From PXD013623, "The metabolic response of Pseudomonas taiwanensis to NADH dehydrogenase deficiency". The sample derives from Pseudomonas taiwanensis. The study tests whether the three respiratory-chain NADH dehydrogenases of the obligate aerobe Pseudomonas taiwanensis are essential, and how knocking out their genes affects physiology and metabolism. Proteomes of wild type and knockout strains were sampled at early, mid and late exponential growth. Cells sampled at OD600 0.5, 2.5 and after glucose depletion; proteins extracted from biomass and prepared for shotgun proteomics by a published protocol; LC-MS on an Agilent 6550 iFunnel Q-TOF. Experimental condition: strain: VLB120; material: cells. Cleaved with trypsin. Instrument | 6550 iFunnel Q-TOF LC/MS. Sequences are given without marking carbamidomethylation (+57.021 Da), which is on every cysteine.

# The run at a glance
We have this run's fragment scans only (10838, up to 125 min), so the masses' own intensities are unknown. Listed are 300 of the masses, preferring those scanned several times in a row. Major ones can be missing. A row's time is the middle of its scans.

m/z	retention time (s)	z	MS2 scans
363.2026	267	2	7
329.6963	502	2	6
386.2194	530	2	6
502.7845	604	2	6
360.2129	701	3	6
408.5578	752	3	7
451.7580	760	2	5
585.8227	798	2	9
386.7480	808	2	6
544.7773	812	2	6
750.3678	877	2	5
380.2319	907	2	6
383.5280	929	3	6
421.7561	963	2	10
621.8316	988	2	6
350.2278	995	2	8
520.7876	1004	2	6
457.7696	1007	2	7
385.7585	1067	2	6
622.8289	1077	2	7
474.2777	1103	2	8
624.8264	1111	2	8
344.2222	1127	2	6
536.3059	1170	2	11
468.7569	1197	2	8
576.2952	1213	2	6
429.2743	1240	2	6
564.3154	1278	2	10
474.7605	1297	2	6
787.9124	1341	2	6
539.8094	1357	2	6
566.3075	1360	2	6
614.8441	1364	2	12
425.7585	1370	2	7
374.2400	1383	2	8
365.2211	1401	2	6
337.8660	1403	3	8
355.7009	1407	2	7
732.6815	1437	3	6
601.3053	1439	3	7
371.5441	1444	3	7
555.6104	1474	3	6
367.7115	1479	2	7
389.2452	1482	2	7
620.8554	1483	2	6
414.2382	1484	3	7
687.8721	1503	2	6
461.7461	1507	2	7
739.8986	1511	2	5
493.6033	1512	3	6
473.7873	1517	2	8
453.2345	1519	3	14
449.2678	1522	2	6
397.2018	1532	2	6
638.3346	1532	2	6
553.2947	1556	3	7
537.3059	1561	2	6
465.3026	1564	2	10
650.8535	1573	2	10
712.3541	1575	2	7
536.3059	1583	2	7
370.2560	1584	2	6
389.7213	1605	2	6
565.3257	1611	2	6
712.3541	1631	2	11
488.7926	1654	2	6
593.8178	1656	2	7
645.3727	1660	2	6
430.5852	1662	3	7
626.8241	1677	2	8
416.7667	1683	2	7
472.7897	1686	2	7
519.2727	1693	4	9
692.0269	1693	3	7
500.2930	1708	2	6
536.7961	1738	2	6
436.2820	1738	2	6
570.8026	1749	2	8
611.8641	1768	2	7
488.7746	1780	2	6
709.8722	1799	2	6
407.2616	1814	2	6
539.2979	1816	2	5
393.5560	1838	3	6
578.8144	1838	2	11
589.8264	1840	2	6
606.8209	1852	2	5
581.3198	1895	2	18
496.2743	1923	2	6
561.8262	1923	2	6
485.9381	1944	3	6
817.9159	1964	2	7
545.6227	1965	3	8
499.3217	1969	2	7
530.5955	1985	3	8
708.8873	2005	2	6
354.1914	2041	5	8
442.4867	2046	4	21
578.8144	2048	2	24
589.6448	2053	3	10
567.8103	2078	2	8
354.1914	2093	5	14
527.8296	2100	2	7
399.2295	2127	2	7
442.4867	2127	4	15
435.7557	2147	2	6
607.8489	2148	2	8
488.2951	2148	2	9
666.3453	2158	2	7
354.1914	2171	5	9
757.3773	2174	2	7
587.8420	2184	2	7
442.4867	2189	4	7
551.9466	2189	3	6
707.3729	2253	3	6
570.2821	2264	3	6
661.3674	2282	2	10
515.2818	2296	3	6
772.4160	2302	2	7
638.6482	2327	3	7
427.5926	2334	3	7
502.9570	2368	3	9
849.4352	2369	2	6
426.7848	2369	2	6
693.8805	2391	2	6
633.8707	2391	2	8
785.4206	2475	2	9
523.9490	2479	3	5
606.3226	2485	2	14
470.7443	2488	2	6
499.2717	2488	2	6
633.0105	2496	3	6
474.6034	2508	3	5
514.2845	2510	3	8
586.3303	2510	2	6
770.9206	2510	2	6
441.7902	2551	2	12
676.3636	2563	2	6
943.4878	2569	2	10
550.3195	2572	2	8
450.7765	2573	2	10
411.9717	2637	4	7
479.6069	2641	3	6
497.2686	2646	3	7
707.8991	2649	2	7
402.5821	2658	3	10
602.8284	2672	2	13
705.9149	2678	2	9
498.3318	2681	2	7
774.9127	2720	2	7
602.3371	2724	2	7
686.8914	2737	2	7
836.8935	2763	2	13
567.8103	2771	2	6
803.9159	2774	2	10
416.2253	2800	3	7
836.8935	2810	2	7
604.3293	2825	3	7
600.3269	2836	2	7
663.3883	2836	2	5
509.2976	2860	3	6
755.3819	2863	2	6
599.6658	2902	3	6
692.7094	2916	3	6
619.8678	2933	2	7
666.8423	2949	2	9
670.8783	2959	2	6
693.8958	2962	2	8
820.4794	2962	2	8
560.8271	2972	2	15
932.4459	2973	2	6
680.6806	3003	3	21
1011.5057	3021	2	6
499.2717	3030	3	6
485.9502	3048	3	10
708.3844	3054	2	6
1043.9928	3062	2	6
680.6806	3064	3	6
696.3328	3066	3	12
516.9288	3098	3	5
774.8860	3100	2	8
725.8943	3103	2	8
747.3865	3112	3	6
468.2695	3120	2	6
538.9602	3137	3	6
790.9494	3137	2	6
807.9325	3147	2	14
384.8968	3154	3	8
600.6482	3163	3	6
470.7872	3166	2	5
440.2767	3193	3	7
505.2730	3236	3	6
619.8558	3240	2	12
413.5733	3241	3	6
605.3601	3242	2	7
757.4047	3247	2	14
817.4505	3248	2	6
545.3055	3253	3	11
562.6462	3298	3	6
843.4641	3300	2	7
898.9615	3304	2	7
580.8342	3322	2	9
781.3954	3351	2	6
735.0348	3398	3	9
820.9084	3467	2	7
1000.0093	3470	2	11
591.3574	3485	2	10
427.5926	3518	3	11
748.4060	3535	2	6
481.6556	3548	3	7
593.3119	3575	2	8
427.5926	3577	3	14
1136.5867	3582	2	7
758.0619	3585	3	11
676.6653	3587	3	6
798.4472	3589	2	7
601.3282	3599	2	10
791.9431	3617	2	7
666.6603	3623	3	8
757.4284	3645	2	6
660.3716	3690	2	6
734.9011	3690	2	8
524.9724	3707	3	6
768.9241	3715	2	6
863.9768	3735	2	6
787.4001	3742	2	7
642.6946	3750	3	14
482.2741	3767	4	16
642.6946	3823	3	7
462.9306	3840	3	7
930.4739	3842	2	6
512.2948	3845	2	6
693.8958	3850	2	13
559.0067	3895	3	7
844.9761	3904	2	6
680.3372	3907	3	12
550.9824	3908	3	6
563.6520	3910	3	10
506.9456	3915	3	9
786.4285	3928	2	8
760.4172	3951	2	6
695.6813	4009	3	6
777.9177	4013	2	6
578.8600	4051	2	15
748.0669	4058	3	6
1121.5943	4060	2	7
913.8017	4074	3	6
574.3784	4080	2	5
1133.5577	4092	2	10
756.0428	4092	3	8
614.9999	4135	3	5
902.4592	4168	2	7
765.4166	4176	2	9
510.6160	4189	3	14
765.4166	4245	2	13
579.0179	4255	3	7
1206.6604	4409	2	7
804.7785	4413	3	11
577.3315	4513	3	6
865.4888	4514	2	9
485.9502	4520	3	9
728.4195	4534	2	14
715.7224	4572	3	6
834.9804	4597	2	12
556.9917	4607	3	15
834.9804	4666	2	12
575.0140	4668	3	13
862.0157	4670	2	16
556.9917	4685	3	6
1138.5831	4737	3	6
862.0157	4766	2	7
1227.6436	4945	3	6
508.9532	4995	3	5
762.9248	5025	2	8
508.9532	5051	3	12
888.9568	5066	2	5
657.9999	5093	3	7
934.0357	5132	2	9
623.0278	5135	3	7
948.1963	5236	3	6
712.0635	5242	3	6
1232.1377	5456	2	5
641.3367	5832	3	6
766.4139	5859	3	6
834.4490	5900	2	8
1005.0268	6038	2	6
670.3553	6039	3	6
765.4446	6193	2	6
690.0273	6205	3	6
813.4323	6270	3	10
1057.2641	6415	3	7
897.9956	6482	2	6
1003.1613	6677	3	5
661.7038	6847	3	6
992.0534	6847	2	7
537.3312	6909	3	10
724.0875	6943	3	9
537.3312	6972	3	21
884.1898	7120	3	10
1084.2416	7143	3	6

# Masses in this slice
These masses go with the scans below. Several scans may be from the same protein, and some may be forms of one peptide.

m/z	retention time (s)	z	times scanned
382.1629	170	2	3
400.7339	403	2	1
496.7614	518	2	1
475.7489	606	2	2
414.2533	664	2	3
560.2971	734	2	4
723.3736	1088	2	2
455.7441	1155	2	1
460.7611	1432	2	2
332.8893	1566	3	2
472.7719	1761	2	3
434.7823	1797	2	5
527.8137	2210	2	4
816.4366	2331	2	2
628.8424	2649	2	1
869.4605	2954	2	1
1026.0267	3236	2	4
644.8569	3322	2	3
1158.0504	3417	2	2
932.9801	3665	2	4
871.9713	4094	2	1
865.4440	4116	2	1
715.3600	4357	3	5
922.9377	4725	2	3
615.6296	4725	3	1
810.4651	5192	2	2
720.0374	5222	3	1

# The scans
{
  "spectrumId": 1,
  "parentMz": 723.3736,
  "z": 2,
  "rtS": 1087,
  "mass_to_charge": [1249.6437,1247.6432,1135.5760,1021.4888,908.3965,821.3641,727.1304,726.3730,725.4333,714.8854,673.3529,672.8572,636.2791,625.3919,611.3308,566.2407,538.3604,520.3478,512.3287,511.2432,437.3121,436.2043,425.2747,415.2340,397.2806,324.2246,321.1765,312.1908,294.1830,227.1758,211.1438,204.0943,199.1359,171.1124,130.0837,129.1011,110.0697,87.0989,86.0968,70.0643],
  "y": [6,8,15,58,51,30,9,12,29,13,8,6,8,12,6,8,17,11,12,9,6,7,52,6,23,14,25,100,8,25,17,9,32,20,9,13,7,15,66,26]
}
Candidate peptides: {"TPLIISGQAEDSSK": "99%"}
Matched peaks: 312.1908 (b3) | 86.0968 (immonium L/I) | 1021.4888 (y10) | 425.2747 (b4) | 908.3965 (y9) | 821.3641 (y8) | 70.0643 (immonium P) | 227.1758 (int. LI) | 321.1765 (y3) | 397.2806 (a4) | 171.1124 (a2) | 538.3604 (b5) | 211.1438 (int. PL) | 87.0989 (immonium L/I isotope) | 129.1011 (y1-18) | 625.3919 (b6) | 520.3478 (b5-18) | 130.0837 (y1-17) | 511.2432 (y10(2+)) | 636.2791 (y6) | 294.1830 (b3-18) | 673.3529 (y13(2+) isotope) | 1247.6432 (y12) | 436.2043 (y4) | 437.3121 (int. PLII) | 672.8572 (y13(2+))

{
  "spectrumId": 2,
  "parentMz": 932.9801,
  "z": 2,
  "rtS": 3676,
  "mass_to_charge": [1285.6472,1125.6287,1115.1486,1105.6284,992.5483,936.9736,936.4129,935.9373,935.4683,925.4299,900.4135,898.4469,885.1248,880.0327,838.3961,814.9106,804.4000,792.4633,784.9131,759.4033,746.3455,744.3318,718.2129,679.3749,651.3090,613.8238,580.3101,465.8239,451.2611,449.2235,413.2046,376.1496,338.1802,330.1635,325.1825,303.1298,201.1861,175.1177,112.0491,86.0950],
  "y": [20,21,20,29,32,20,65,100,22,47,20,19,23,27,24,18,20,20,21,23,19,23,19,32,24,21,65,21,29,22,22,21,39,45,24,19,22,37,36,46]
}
Candidate peptides: {"IDTTSNQLEALVEIYR": "99%"}
Matched peaks: 580.3101 (y4) | 86.0950 (immonium L/I) | 330.1635 (b3) | 338.1802 (y2) | 175.1177 (y1) | 679.3749 (y5) | 992.5483 (y8) | 451.2611 (y3) | 1105.6284 (y9) | 759.4033 (y13-18(2+)) | 413.2046 (b4-18) | 1285.6472 (b12) | 792.4633 (y6) | 303.1298 (int. TSN)

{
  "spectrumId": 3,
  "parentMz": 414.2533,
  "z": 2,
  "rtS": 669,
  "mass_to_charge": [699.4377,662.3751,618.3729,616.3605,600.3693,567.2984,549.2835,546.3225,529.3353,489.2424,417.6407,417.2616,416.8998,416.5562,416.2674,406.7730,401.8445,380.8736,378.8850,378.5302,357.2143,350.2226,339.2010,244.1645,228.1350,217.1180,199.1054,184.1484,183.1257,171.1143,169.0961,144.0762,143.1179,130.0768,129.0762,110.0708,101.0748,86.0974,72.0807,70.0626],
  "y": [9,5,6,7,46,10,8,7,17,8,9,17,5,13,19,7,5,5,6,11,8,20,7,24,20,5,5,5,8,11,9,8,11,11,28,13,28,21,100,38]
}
Candidate peptides: {"GAVAATLPK": "90%"}
Matched peaks: 72.0807 (immonium V) | 600.3693 (y6) | 244.1645 (y2) | 86.0974 (immonium L/I) | 228.1350 (b3) | 350.2226 (y7(2+)) | 529.3353 (y5) | 171.1143 (int. AV) | 143.1179 (int. AV-28) | 699.4377 (y7) | 357.2143 (int. AATL)

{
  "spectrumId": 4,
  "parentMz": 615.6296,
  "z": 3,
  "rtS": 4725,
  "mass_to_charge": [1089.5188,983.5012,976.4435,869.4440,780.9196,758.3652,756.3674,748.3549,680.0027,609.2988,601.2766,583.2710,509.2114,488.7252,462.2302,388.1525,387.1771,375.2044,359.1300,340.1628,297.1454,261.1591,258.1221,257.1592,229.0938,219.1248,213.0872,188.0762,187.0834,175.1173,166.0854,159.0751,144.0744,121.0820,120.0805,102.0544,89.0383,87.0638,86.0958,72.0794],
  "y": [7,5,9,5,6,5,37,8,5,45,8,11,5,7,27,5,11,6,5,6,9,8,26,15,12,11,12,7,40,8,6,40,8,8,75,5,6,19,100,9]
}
Candidate peptides: {"DAAETLFNNLFFSAER": "99%"}
Matched peaks: 86.0958 (immonium L/I) | 120.0805 (immonium F) | 609.2988 (y5) | 159.0751 (a2) | 756.3674 (y6) | 462.2302 (y4) | 229.0938 (int. NN) | 583.2710 (b6-18) | 976.4435 (b9) | 121.0820 (immonium F isotope) | 748.3549 (b7) | 261.1591 (int. LF) | 601.2766 (b6) | 175.1173 (y1) | 1089.5188 (b10) | 375.2044 (y3) | 869.4440 (y7) | 102.0544 (immonium E) | 983.5012 (y8)

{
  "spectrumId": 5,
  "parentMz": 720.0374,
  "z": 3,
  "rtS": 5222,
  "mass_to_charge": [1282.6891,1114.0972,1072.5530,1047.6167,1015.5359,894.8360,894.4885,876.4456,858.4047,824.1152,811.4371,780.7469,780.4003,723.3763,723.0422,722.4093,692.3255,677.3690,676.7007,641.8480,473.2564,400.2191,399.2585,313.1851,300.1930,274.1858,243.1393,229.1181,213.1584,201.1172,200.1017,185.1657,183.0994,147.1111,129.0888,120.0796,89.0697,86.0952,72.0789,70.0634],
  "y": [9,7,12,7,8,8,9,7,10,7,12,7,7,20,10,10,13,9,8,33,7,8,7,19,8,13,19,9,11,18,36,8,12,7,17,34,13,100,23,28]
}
Candidate peptides: {"VETFSQIAPLGGFFFEGALK": "90%"}
Matched peaks: 86.0952 (immonium L/I) | 120.0796 (immonium F) | 641.8480 (y12(2+)) | 70.0634 (immonium P) | 72.0789 (immonium V) | 692.3255 (b6) | 1072.5530 (y10) | 811.4371 (y7) | 677.3690 (y13(2+)) | 229.1181 (b2) | 1282.6891 (y12) | 400.2191 (int. SQIA) | 1015.5359 (y9) | 147.1111 (y1) | 876.4456 (b8)

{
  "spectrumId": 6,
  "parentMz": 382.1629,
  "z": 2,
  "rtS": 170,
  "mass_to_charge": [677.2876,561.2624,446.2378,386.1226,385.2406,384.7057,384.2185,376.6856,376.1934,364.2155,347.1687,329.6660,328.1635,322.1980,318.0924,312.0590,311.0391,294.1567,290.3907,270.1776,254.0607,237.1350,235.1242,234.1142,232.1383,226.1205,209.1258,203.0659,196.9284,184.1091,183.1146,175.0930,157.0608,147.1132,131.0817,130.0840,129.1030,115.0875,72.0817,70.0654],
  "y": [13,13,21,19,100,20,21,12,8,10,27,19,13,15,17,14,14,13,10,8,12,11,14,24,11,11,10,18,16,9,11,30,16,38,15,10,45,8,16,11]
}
Candidate peptides: {"SDDVN[+0.9840]GR": "95%"}
Matched peaks: 347.1687 (y3) | 446.2378 (y4) | 203.0659 (b2) | 318.0924 (b3) | 72.0817 (immonium V) | 561.2624 (y5) | 232.1383 (y2)

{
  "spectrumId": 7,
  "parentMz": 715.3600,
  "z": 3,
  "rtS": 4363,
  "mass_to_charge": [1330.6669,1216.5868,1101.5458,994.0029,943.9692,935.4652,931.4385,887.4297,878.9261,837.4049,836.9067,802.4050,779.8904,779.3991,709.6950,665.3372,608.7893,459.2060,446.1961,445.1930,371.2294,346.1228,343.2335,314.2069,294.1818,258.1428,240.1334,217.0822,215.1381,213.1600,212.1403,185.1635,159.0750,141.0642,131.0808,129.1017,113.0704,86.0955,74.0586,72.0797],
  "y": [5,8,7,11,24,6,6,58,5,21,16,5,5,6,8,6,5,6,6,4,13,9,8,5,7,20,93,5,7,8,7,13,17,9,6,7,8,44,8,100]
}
Candidate peptides: {"GTVITDEVLDGLEHGQWFK": "99%"}
Matched peaks: 72.0797 (immonium V) | 240.1334 (b3-18) | 887.4297 (y15(2+)) | 86.0955 (immonium L/I) | 943.9692 (y16(2+)) | 837.4049 (y14(2+) isotope) | 258.1428 (b3) | 159.0750 (b2) | 836.9067 (y14(2+)) | 185.1635 (int. VI-28) | 371.2294 (b4) | 346.1228 (int. TDE) | 141.0642 (b2-18) | 343.2335 (a4) | 74.0586 (y1(2+)) | 709.6950 (precursor-17(3+)) | 1216.5868 (y10) | 213.1600 (int. VI) | 1101.5458 (y9) | 129.1017 (y1-18) | 294.1818 (y2) | 215.1381 (int. IT) | 779.3991 (y13(2+)) | 665.3372 (y5) | 459.2060 (int. ITDE) | 131.0808 (a2) | 931.4385 (y7) | 935.4652 (y16-17(2+)) | 608.7893 (y10(2+)) | 878.9261 (y15-17(2+)) | 217.0822 (int. TD) | 802.4050 (y6) | 314.2069 (int. TVI) | 445.1930 (int. TDEV)

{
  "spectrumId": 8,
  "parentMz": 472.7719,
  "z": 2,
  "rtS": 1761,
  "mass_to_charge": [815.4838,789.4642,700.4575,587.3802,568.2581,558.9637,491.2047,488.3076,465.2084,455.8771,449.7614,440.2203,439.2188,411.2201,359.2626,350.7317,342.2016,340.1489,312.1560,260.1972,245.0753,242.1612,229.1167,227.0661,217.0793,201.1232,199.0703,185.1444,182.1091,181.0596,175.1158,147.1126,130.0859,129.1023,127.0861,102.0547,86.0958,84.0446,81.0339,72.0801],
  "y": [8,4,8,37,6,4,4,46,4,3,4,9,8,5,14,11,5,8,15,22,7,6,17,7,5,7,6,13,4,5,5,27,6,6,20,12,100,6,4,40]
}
Candidate peptides: {"EDIVEVLK": "90%"}
Matched peaks: 86.0958 (immonium L/I) | 488.3076 (y4) | 72.0801 (immonium V) | 587.3802 (y5) | 147.1126 (y1) | 260.1972 (y2) | 229.1167 (int. DI) | 359.2626 (y3) | 102.0547 (a1) | 350.7317 (y6(2+)) | 340.1489 (b3-18) | 439.2188 (b4-18) | 700.4575 (y6) | 815.4838 (y7) | 245.0753 (b2) | 227.0661 (b2-18) | 201.1232 (int. DI-28) | 568.2581 (b5-18) | 130.0859 (y1-17) | 129.1023 (y1-18) | 84.0446 (immonium E-18) | 217.0793 (a2) | 342.2016 (int. IVE)

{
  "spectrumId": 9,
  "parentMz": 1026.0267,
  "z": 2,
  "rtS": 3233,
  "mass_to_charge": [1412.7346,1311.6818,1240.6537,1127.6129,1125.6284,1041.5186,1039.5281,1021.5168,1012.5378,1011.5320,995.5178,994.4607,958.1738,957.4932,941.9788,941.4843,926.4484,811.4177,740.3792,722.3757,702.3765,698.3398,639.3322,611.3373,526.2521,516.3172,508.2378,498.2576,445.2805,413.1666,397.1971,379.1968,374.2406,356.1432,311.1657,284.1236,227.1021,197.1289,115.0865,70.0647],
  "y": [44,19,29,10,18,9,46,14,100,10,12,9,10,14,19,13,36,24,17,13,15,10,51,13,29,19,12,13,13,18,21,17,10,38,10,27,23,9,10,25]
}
Candidate peptides: {"LGPEEITADIPNVGEAALNK": "99%"}
Matched peaks: 1012.5378 (y10) | 639.3322 (b6) | 1039.5281 (b10) | 1412.7346 (y14) | 356.1432 (int. PEE) | 926.4484 (b9) | 526.2521 (b5) | 1240.6537 (y12) | 284.1236 (int. GPE) | 70.0647 (immonium P) | 811.4177 (b8) | 227.1021 (int. PE) | 516.3172 (y5) | 1311.6818 (y13) | 413.1666 (int. GPEE) | 1125.6284 (y11) | 740.3792 (b7) | 379.1968 (b4-18) | 702.3765 (y7) | 1021.5168 (b10-18) | 722.3757 (b7-18) | 445.2805 (y4) | 498.2576 (y10-17(2+)) | 611.3373 (a6) | 508.2378 (b5-18) | 995.5178 (y10-17) | 374.2406 (y3) | 1011.5320 (a10)

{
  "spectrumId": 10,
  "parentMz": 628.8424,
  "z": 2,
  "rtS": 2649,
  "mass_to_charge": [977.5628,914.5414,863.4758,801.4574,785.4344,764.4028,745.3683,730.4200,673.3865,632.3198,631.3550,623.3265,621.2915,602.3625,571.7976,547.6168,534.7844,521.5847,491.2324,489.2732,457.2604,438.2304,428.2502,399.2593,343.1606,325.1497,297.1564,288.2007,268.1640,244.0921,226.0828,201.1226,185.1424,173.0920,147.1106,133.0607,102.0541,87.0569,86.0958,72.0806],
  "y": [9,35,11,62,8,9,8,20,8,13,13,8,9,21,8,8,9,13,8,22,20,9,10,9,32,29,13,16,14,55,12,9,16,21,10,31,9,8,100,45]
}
Candidate peptides: {"ENVIAQLSNLR": "90%"}
Matched peaks: 86.0958 (immonium L/I) | 801.4574 (y7) | 244.0921 (b2) | 72.0806 (immonium V) | 914.5414 (y8) | 343.1606 (b3) | 325.1497 (b3-18) | 489.2732 (y4) | 602.3625 (y5) | 730.4200 (y6) | 288.2007 (y2) | 226.0828 (b2-18) | 428.2502 (int. LSNL) | 438.2304 (b4-18) | 102.0541 (a1) | 201.1226 (int. LS)

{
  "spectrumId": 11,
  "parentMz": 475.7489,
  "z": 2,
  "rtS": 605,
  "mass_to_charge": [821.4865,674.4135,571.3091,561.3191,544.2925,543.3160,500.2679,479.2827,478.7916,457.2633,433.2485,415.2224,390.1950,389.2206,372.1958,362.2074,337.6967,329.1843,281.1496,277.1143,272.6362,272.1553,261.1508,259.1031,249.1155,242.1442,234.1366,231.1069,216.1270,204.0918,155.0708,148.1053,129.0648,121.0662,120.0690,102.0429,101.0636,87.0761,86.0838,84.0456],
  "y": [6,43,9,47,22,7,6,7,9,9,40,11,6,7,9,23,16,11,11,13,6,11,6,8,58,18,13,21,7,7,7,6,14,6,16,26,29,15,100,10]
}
Candidate peptides: {"EFLQAGASK": "90%"}
Matched peaks: 433.2485 (y5) | 362.2074 (y4) | 337.6967 (y7(2+)) | 277.1143 (b2) | 415.2224 (y5-18) | 329.1843 (y7-17(2+)) | 281.1496 (y6(2+)) | 372.1958 (b3-18) | 259.1031 (b2-18) | 390.1950 (b3) | 272.6362 (y6-17(2+))

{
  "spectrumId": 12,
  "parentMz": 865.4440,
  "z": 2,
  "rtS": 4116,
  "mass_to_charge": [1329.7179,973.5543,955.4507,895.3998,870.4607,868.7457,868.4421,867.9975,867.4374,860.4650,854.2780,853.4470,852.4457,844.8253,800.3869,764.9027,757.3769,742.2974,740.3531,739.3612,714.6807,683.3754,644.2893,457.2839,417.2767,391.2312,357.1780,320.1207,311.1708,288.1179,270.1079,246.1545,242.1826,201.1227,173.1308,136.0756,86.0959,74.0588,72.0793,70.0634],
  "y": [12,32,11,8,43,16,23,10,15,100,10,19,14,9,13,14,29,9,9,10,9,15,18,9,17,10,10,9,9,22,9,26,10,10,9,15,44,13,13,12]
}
Candidate peptides: {"GETLDQLLPEAFAVAR": "90%"}
Matched peaks: 860.4650 (y8) | 86.0959 (immonium L/I) | 870.4607 (b8) | 973.5543 (y9) | 757.3769 (b7) | 246.1545 (y2) | 288.1179 (b3) | 853.4470 (b8-17) | 644.2893 (b6) | 852.4457 (b8-18) | 72.0793 (immonium V) | 74.0588 (immonium T) | 1329.7179 (y12) | 70.0634 (immonium P) | 739.3612 (b7-18) | 357.1780 (int. LDQ) | 270.1079 (b3-18) | 740.3531 (b7-17)

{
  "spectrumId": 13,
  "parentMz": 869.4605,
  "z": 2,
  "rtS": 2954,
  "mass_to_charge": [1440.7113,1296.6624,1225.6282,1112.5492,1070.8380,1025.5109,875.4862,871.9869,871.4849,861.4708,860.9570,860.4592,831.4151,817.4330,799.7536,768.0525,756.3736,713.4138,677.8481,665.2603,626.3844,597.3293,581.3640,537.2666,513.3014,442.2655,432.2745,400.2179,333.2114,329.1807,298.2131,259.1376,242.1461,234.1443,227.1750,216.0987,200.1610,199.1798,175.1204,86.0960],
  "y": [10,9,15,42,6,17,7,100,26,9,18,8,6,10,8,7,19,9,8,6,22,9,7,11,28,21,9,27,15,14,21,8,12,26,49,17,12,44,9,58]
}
Candidate peptides: {"ILASGALSSDVYEVVSK": "99%"}
Matched peaks: 86.0960 (immonium L/I) | 227.1750 (b2) | 199.1798 (a2) | 1112.5492 (y10) | 513.3014 (b6) | 234.1443 (y2) | 626.3844 (b7) | 298.2131 (b3) | 442.2655 (b5) | 756.3736 (y15(2+)) | 860.9570 (precursor-17(2+)) | 216.0987 (int. ASG) | 1025.5109 (y9) | 1225.6282 (y11) | 333.2114 (y3) | 329.1807 (int. LASG) | 1440.7113 (y14) | 1296.6624 (y12) | 432.2745 (y4) | 713.4138 (b8) | 860.4592 (precursor-18(2+))

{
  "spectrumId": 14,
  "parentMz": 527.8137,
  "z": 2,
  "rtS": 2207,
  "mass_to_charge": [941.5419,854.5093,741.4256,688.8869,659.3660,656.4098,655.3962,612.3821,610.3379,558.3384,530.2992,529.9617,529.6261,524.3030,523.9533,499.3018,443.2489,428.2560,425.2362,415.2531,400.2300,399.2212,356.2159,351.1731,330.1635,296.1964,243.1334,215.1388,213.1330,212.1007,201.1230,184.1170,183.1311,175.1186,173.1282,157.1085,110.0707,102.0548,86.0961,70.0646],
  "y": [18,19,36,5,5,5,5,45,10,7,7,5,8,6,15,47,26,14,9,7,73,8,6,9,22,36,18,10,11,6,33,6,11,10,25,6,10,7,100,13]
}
Candidate peptides: {"LSLELVPQR": "99%"}
Matched peaks: 86.0961 (immonium L/I) | 400.2300 (y3) | 499.3018 (y4) | 612.3821 (y5) | 741.4256 (y6) | 296.1964 (b3-18) | 201.1230 (b2) | 443.2489 (b4) | 173.1282 (a2) | 330.1635 (int. SLE) | 854.5093 (y7) | 941.5419 (y8) | 243.1334 (int. LE) | 70.0646 (immonium P) | 175.1186 (y1) | 215.1388 (int. LE-28) | 425.2362 (b4-18) | 102.0548 (immonium E) | 415.2531 (a4) | 356.2159 (int. LEL) | 157.1085 (y1-18) | 655.3962 (b6)

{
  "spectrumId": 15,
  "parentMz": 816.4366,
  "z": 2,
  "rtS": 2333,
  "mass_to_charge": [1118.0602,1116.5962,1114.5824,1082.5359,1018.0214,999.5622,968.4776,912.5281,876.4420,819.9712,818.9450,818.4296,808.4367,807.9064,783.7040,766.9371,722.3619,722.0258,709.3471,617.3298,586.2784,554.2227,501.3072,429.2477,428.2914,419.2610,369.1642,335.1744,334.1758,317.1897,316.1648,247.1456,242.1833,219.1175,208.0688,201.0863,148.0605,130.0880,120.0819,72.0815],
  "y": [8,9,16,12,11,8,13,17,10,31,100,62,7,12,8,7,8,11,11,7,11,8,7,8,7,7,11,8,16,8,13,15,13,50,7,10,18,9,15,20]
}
Candidate peptides: {"FVSLADSPNTVAIAAR": "90%"}
Matched peaks: 72.0815 (immonium V) | 912.5281 (y9) | 1114.5824 (y11) | 334.1758 (b3) | 120.0819 (immonium F) | 247.1456 (b2) | 316.1648 (b3-18) | 999.5622 (y10) | 317.1897 (y3) | 429.2477 (b4-18) | 501.3072 (y5)

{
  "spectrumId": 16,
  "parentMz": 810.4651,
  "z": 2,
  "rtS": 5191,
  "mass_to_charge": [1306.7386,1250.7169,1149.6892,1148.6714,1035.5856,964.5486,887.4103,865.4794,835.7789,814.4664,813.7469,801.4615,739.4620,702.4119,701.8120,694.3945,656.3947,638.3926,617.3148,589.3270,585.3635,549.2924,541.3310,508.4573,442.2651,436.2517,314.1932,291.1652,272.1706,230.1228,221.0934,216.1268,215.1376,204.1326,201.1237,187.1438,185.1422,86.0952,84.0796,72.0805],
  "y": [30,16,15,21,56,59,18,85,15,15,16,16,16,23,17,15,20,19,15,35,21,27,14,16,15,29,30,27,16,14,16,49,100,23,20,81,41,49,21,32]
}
Candidate peptides: {"TLVGTLAVYLNALSGK": "99%"}
Matched peaks: 215.1376 (b2) | 865.4794 (y8) | 187.1438 (a2) | 964.5486 (y9) | 1035.5856 (y10) | 86.0952 (immonium L/I) | 589.3270 (y6) | 72.0805 (immonium V) | 1306.7386 (y13) | 291.1652 (y3) | 702.4119 (y7) | 204.1326 (y2) | 585.3635 (b6) | 84.0796 (immonium K-17) | 1148.6714 (y11) | 201.1237 (int. LS) | 656.3947 (b7) | 638.3926 (b7-18) | 801.4615 (precursor-18(2+)) | 694.3945 (y14-18(2+))

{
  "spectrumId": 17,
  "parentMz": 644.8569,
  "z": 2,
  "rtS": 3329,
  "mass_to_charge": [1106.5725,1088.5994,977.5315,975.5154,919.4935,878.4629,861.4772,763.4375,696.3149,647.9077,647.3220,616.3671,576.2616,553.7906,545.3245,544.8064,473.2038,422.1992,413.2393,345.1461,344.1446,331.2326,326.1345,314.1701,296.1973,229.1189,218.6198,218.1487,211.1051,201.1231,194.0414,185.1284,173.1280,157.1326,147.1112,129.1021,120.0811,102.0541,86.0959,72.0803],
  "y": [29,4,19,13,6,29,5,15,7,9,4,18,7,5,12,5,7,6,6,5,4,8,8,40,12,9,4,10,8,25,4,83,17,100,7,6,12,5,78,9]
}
Candidate peptides: {"ISLGGPIFDIEK": "90%"}
Matched peaks: 86.0959 (immonium L/I) | 201.1231 (b2) | 173.1280 (a2) | 975.5154 (y9) | 120.0811 (immonium F) | 296.1973 (b3-18) | 147.1112 (y1) | 129.1021 (y1-18) | 102.0541 (immonium E) | 861.4772 (y7) | 544.8064 (y10(2+)) | 1088.5994 (y10)
Apparently also in the isolation window: AIEVDFADVLAK (2+), giving 185.1284 (b2) | 218.1487 (y2) | 314.1701 (b3) | 331.2326 (y3) | 413.2393 (b4) | 616.3671 (y6) | 763.4375 (y7) | 878.4629 (y8) | 977.5315 (y9) | 1106.5725 (y10)

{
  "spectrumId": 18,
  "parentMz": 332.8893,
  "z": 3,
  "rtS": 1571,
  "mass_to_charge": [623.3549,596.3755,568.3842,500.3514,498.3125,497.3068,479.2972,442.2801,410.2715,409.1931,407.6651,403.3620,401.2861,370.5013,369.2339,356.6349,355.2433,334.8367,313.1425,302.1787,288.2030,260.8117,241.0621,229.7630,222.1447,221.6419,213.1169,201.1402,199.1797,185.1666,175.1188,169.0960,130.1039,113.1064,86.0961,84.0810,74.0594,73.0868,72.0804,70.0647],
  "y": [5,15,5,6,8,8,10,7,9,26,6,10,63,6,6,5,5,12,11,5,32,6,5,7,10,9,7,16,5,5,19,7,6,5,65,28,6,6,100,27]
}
Candidate peptides: {"KLPASVLLR": "95%"}
Matched peaks: 72.0804 (immonium V) | 86.0961 (immonium L/I) | 401.2861 (y3) | 288.2030 (y2) | 84.0810 (immonium K-17) | 70.0647 (immonium P) | 175.1188 (y1) | 596.3755 (b6) | 479.2972 (b5-18) | 410.2715 (b4) | 497.3068 (b5) | 169.0960 (int. PA) | 369.2339 (y7-18(2+)) | 500.3514 (y4) | 568.3842 (a6)

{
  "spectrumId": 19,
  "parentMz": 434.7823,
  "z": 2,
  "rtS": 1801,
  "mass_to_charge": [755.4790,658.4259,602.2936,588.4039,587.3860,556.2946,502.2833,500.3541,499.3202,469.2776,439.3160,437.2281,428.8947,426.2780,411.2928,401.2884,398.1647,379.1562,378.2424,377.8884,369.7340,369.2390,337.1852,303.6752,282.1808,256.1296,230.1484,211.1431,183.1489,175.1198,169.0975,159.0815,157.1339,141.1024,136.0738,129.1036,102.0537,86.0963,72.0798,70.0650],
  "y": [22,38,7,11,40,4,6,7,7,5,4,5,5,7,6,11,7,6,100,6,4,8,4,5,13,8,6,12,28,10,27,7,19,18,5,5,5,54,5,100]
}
Compared with scan 18, this peptide measures about 128.10 Da lighter. Recurring here: that scan's y1, y3 and y4. Shifted by that mass: scan 18's b4 to 282.1808 (b3 here).
Candidate peptides: {"LPASVLLR": "99%"}
Matched peaks: 378.2424 (y7(2+)) | 70.0650 (immonium P) | 86.0963 (immonium L/I) | 587.3860 (y5) | 658.4259 (y6) | 183.1489 (a2) | 169.0975 (int. PA) | 755.4790 (y7) | 141.1024 (int. PA-28) | 282.1808 (b3) | 211.1431 (b2) | 401.2884 (y3) | 175.1198 (y1) | 256.1296 (int. PAS) | 369.2390 (y7-18(2+)) | 426.2780 (precursor-17(2+)) | 500.3541 (y4) | 72.0798 (immonium V) | 369.7340 (y7-17(2+))

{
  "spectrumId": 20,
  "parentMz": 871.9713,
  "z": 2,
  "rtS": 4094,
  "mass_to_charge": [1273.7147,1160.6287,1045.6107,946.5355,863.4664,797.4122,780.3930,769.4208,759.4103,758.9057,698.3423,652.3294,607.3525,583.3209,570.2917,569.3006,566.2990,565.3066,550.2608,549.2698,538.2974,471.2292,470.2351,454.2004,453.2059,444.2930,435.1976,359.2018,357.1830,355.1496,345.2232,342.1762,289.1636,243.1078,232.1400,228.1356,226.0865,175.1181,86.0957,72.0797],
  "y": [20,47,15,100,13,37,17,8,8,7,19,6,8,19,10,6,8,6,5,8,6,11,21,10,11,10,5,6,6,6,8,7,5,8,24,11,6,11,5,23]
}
Candidate peptides: {"AGVNQLDVPLEYVLGR": "99%"}
Matched peaks: 946.5355 (y8) | 1160.6287 (y10) | 797.4122 (b8) | 232.1400 (y2) | 72.0797 (immonium V) | 470.2351 (b5) | 1273.7147 (y11) | 583.3209 (b6) | 698.3423 (b7) | 780.3930 (b8-17) | 1045.6107 (y9) | 863.4664 (precursor-17(2+)) | 175.1181 (y1) | 228.1356 (b3) | 453.2059 (b5-17) | 444.2930 (y4) | 243.1078 (int. NQ) | 769.4208 (a8) | 345.2232 (y3) | 607.3525 (y5) | 566.2990 (b6-17) | 342.1762 (b4) | 565.3066 (b6-18) | 86.0957 (immonium L/I)

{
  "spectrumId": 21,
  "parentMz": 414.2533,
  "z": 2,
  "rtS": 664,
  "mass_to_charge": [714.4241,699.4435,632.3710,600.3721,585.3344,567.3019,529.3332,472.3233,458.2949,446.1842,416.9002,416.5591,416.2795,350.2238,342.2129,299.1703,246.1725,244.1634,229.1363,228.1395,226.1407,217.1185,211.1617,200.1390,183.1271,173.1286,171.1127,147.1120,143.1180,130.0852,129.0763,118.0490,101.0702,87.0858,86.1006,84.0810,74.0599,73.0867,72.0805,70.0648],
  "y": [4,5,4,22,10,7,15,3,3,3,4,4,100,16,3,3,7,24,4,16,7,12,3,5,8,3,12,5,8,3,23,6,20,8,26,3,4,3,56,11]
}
Same precursor as scan 3 and at about the same time. The peaks in common include scan 3's y2, y5, y6, y7 and y7(2+).
Candidate peptides: {"GAVAATLPK": "99%"}
Matched peaks: 72.0805 (immonium V) | 244.1634 (y2) | 600.3721 (y6) | 101.0702 (a2) | 350.2238 (y7(2+)) | 529.3332 (y5) | 70.0648 (immonium P) | 699.4435 (y7) | 147.1120 (y1) | 200.1390 (a3) | 74.0599 (immonium T) | 299.1703 (b4) | 130.0852 (y1-17) | 458.2949 (y4) | 84.0810 (immonium K-17)

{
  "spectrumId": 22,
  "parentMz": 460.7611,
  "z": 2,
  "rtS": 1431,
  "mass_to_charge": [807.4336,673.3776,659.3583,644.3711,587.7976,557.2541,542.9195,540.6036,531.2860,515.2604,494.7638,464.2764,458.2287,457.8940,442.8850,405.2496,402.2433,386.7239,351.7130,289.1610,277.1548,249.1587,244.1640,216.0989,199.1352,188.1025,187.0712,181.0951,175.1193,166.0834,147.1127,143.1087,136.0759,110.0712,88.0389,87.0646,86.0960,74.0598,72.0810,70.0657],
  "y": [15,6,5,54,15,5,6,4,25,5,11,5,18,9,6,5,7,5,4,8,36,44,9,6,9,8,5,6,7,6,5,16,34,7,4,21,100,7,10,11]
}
Candidate peptides: {"LYIEINR": "99%"}
Matched peaks: 86.0960 (immonium L/I) | 644.3711 (y5) | 249.1587 (a2) | 277.1548 (b2) | 136.0759 (immonium Y) | 531.2860 (y4) | 807.4336 (y6) | 289.1610 (y2) | 402.2433 (y3) | 175.1193 (y1)

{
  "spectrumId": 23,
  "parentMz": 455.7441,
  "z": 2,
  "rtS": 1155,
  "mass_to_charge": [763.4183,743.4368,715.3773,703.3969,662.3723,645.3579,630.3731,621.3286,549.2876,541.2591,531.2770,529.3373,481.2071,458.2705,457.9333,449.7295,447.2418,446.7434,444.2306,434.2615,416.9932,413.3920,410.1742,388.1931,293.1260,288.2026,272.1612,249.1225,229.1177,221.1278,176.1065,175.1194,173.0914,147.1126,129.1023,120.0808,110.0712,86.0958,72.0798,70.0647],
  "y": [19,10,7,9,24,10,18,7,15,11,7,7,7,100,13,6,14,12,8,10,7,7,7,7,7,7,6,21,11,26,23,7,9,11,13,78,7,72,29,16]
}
Candidate peptides: {"FTLDTSVK": "99%"}
Matched peaks: 120.0808 (immonium F) | 86.0958 (immonium L/I) | 72.0798 (immonium V) | 221.1278 (a2) | 662.3723 (y6) | 249.1225 (b2) | 763.4183 (y7) | 549.2876 (y5) | 129.1023 (y1-18) | 446.7434 (precursor-18(2+)) | 229.1177 (int. LD) | 147.1126 (y1) | 434.2615 (y4) | 531.2770 (y5-18)

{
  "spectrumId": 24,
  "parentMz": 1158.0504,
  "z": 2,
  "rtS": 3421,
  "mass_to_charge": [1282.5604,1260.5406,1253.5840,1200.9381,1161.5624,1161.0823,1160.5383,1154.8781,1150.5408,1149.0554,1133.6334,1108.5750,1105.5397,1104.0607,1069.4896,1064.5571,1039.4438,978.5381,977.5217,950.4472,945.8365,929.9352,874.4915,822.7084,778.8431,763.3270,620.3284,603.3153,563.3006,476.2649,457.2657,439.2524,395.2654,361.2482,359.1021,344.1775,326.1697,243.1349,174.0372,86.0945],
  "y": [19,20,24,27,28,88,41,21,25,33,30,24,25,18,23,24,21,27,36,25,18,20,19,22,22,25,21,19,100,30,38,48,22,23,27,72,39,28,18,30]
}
Candidate peptides: {"IETLYTNDIDCGPFISDTLK": "90%"}
Matched peaks: 563.3006 (y5) | 344.1775 (b3) | 439.2524 (b4-18) | 1160.5383 (b10-18) | 326.1697 (b3-18) | 457.2657 (b4) | 977.5217 (y9) | 1149.0554 (precursor-18(2+)) | 476.2649 (y4) | 86.0945 (immonium L/I) | 243.1349 (b2) | 950.4472 (b8) | 361.2482 (y3) | 620.3284 (b5) | 929.9352 (y16(2+))

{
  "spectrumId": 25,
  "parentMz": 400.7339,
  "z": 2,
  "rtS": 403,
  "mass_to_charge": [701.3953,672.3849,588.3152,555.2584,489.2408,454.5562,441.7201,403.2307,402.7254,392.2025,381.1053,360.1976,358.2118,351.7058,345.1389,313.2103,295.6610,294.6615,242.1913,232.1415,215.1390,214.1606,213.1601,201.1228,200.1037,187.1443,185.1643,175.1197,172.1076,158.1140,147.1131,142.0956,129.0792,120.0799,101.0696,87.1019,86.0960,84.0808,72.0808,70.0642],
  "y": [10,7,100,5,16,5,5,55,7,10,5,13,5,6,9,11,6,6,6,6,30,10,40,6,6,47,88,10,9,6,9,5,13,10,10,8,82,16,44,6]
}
Candidate peptides: {"VIVEQGR": "99%"}
Matched peaks: 588.3152 (y5) | 185.1643 (a2) | 86.0960 (immonium L/I) | 72.0808 (immonium V) | 213.1601 (b2) | 489.2408 (y4) | 360.1976 (y3) | 701.3953 (y6) | 175.1197 (y1) | 101.0696 (immonium Q) | 232.1415 (y2) | 294.6615 (y5(2+))

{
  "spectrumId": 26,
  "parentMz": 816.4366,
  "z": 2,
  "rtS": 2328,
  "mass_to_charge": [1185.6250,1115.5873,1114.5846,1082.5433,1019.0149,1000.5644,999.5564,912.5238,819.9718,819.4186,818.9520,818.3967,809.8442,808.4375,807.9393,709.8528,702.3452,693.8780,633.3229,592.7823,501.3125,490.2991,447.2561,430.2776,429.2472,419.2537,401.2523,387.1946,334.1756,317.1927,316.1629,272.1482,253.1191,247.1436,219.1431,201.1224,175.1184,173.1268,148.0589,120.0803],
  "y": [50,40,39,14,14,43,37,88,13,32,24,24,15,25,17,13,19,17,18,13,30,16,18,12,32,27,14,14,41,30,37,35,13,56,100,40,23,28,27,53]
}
Same precursor as scan 15 and at about the same time. The peaks in common include scan 15's b2, b3, y3, y5, y9, y10 and y11.
Candidate peptides: {"FVSLADSPNTVAIAAR": "99%"}
Matched peaks: 912.5238 (y9) | 247.1436 (b2) | 120.0803 (immonium F) | 1185.6250 (y12) | 1000.5644 (y10 isotope) | 334.1756 (b3) | 1115.5873 (y11 isotope) | 201.1224 (int. SL) | 1114.5846 (y11) | 316.1629 (b3-18) | 999.5564 (y10) | 429.2472 (b4-18) | 501.3125 (y5) | 317.1927 (y3) | 173.1268 (int. SL-28) | 175.1184 (y1) | 702.3452 (b7-18) | 447.2561 (b4) | 633.3229 (b6) | 430.2776 (y4)

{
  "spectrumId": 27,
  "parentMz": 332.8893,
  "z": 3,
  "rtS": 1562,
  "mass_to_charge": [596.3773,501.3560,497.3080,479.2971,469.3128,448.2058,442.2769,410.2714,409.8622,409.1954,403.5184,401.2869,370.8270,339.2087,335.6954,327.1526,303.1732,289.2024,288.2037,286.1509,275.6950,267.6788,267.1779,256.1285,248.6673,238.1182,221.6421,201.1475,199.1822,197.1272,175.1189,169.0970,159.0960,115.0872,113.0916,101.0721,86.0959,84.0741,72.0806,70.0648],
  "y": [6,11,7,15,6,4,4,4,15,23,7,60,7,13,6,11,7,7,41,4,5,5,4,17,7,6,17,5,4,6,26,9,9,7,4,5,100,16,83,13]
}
Same precursor as scan 18 and at about the same time. Recurring here: scan 18's b4, b5, b6, y1, y2 and y3.
Candidate peptides: {"KLPASVLLR": "99%"}
Matched peaks: 86.0959 (immonium L/I) | 72.0806 (immonium V) | 401.2869 (y3) | 288.2037 (y2) | 175.1189 (y1) | 256.1285 (int. PAS) | 479.2971 (b5-18) | 70.0648 (immonium P) | 169.0970 (int. PA) | 497.3080 (b5) | 238.1182 (int. PAS-18) | 596.3773 (b6) | 197.1272 (b4-17(2+)) | 469.3128 (a5) | 201.1475 (y3(2+)) | 410.2714 (b4)

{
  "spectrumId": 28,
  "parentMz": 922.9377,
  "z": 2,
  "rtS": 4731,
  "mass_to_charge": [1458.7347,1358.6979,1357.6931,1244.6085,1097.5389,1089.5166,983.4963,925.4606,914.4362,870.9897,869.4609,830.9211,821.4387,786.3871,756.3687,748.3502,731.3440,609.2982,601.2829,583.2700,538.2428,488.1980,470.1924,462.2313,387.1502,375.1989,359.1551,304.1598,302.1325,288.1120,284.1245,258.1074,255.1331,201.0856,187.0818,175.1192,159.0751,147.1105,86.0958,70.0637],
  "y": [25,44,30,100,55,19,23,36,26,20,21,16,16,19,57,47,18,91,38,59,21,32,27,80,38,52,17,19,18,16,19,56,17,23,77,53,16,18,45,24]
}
Same neutral mass as scan 4, in a different charge state and at about the same time. The peaks in common include scan 4's b10, y1, y3, y4, y5, y6, y7 and y8.
Candidate peptides: {"DAAETLFNNLFFSAER": "99%"}
Matched peaks: 1244.6085 (y10) | 609.2982 (y5) | 462.2313 (y4) | 583.2700 (b6-18) | 756.3687 (y6) | 258.1074 (b3) | 1097.5389 (y9) | 175.1192 (y1) | 375.1989 (y3) | 748.3502 (b7) | 86.0958 (immonium L/I) | 1358.6979 (y11 isotope) | 601.2829 (b6) | 387.1502 (b4) | 488.1980 (b5) | 1357.6931 (y11) | 470.1924 (b5-18) | 914.4362 (precursor-17(2+)) | 1458.7347 (y12) | 983.4963 (y8) | 201.0856 (int. AE) | 869.4609 (y7) | 1089.5166 (b10) | 304.1598 (y2) | 284.1245 (int. AET-18) | 302.1325 (int. AET) | 359.1551 (a4) | 159.0751 (a2)

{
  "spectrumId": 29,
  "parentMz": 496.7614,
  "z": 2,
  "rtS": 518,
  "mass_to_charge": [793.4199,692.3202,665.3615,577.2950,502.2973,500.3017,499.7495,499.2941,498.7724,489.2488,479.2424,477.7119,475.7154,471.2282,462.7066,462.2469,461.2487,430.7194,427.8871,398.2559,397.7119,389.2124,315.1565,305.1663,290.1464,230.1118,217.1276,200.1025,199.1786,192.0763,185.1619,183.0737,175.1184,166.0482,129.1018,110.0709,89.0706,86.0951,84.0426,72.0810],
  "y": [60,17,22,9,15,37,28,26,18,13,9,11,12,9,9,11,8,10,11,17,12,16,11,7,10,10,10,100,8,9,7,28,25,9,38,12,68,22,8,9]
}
Candidate peptides: {"AQQYIVDR": "99%"}
Matched peaks: 200.1025 (b2) | 793.4199 (y6) | 183.0737 (b2-17) | 175.1184 (y1) | 665.3615 (y5) | 86.0951 (immonium L/I) | 389.2124 (y3) | 502.2973 (y4) | 290.1464 (y2) | 72.0810 (immonium V)

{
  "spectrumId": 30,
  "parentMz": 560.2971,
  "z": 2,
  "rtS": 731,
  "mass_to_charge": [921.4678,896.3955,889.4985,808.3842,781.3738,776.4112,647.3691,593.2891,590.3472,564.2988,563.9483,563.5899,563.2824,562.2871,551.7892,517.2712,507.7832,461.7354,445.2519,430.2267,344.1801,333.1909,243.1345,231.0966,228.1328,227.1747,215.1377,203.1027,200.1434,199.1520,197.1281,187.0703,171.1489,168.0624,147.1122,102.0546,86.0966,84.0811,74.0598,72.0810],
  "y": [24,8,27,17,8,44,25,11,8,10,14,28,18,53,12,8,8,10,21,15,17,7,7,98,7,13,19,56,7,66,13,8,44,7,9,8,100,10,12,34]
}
Candidate peptides: {"TEIEGSGVLSK": "99%"}
Matched peaks: 86.0966 (immonium L/I) | 231.0966 (b2) | 203.1027 (a2) | 776.4112 (y8) | 72.0810 (immonium V) | 889.4985 (y9) | 647.3691 (y7) | 445.2519 (y9(2+)) | 215.1377 (int. EI-28) | 344.1801 (b3) | 74.0598 (a1) | 84.0811 (immonium K-17) | 147.1122 (y1) | 187.0703 (int. EG) | 590.3472 (y6) | 102.0546 (immonium E) | 243.1345 (int. EI)

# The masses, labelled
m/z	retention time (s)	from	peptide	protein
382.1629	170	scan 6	SDDVN[+0.9840]GR	rpoB
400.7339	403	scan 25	VIVEQGR	rpoB
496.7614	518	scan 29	AQQYIVDR	rpoB
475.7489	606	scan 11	EFLQAGASK	rpoB
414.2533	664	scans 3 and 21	GAVAATLPK	yajC
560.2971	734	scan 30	TEIEGSGVLSK	rpoB
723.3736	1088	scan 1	TPLIISGQAEDSSK	secA
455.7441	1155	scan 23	FTLDTSVK	pepN
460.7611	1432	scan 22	LYIEINR	secA
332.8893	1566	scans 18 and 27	KLPASVLLR	rpoB
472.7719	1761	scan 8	EDIVEVLK	rpoB
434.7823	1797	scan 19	LPASVLLR	rpoB
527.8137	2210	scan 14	LSLELVPQR	rpoB
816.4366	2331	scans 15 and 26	FVSLADSPNTVAIAAR	Carbonic anhydrase (A0ABR6V3R5)
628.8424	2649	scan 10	ENVIAQLSNLR	Carbonic anhydrase (A0ABR6V3R5)
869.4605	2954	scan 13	ILASGALSSDVYEVVSK	pepN
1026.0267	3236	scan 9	LGPEEITADIPNVGEAALNK	rpoB
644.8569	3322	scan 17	ISLGGPIFDIEK	gltX
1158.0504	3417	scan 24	IETLYTNDIDCGPFISDTLK	rpoB
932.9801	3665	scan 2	IDTTSNQLEALVEIYR	rpoB
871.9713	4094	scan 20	AGVNQLDVPLEYVLGR	rpoB
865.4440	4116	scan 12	GETLDQLLPEAFAVAR	secA
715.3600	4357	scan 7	GTVITDEVLDGLEHGQWFK	rpoB
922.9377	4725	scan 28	DAAETLFNNLFFSAER	rpoB
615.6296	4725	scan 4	DAAETLFNNLFFSAER	rpoB
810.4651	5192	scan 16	TLVGTLAVYLNALSGK	secA
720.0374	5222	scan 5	VETFSQIAPLGGFFFEGALK	gltX

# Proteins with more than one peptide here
- Scans 1, 12, 16 and 22: 4 peptides of Protein translocase subunit SecA (secA, A0ABR6V8S6). These scans cover residues 57-72, 109-124 and 221-241 of its 911 residues.
- Scans 2, 4, 6, 7, 8, 9, 11, 14, 18, 19, 20, 24, 25, 27, 28, 29 and 30: 15 peptides of DNA-directed RNA polymerase subunit beta (rpoB, A0ABR6VFL6). These scans cover residues 37-45, 207-215, 241-249, 266-272, 285-300, 338-373, 384-399, 417-435, 850-869, 998-1016, 1031-1038 and 1310-1316 of its 1357 residues.
- Scans 5 and 17: 2 peptides of Glutamate--tRNA ligase (gltX, A0ABR6VD80). These scans cover residues 306-317 and 359-378 of its 493 residues.
- Scans 10, 15 and 26: 2 peptides of Carbonic anhydrase (HU747_06045, A0ABR6V3R5). These scans cover residues 151-161 and 199-214 of its 219 residues.
- Scans 13 and 23: 2 peptides of Aminopeptidase N (pepN, A0ABR6VD87). These scans cover residues 96-103 and 866-882 of its 885 residues.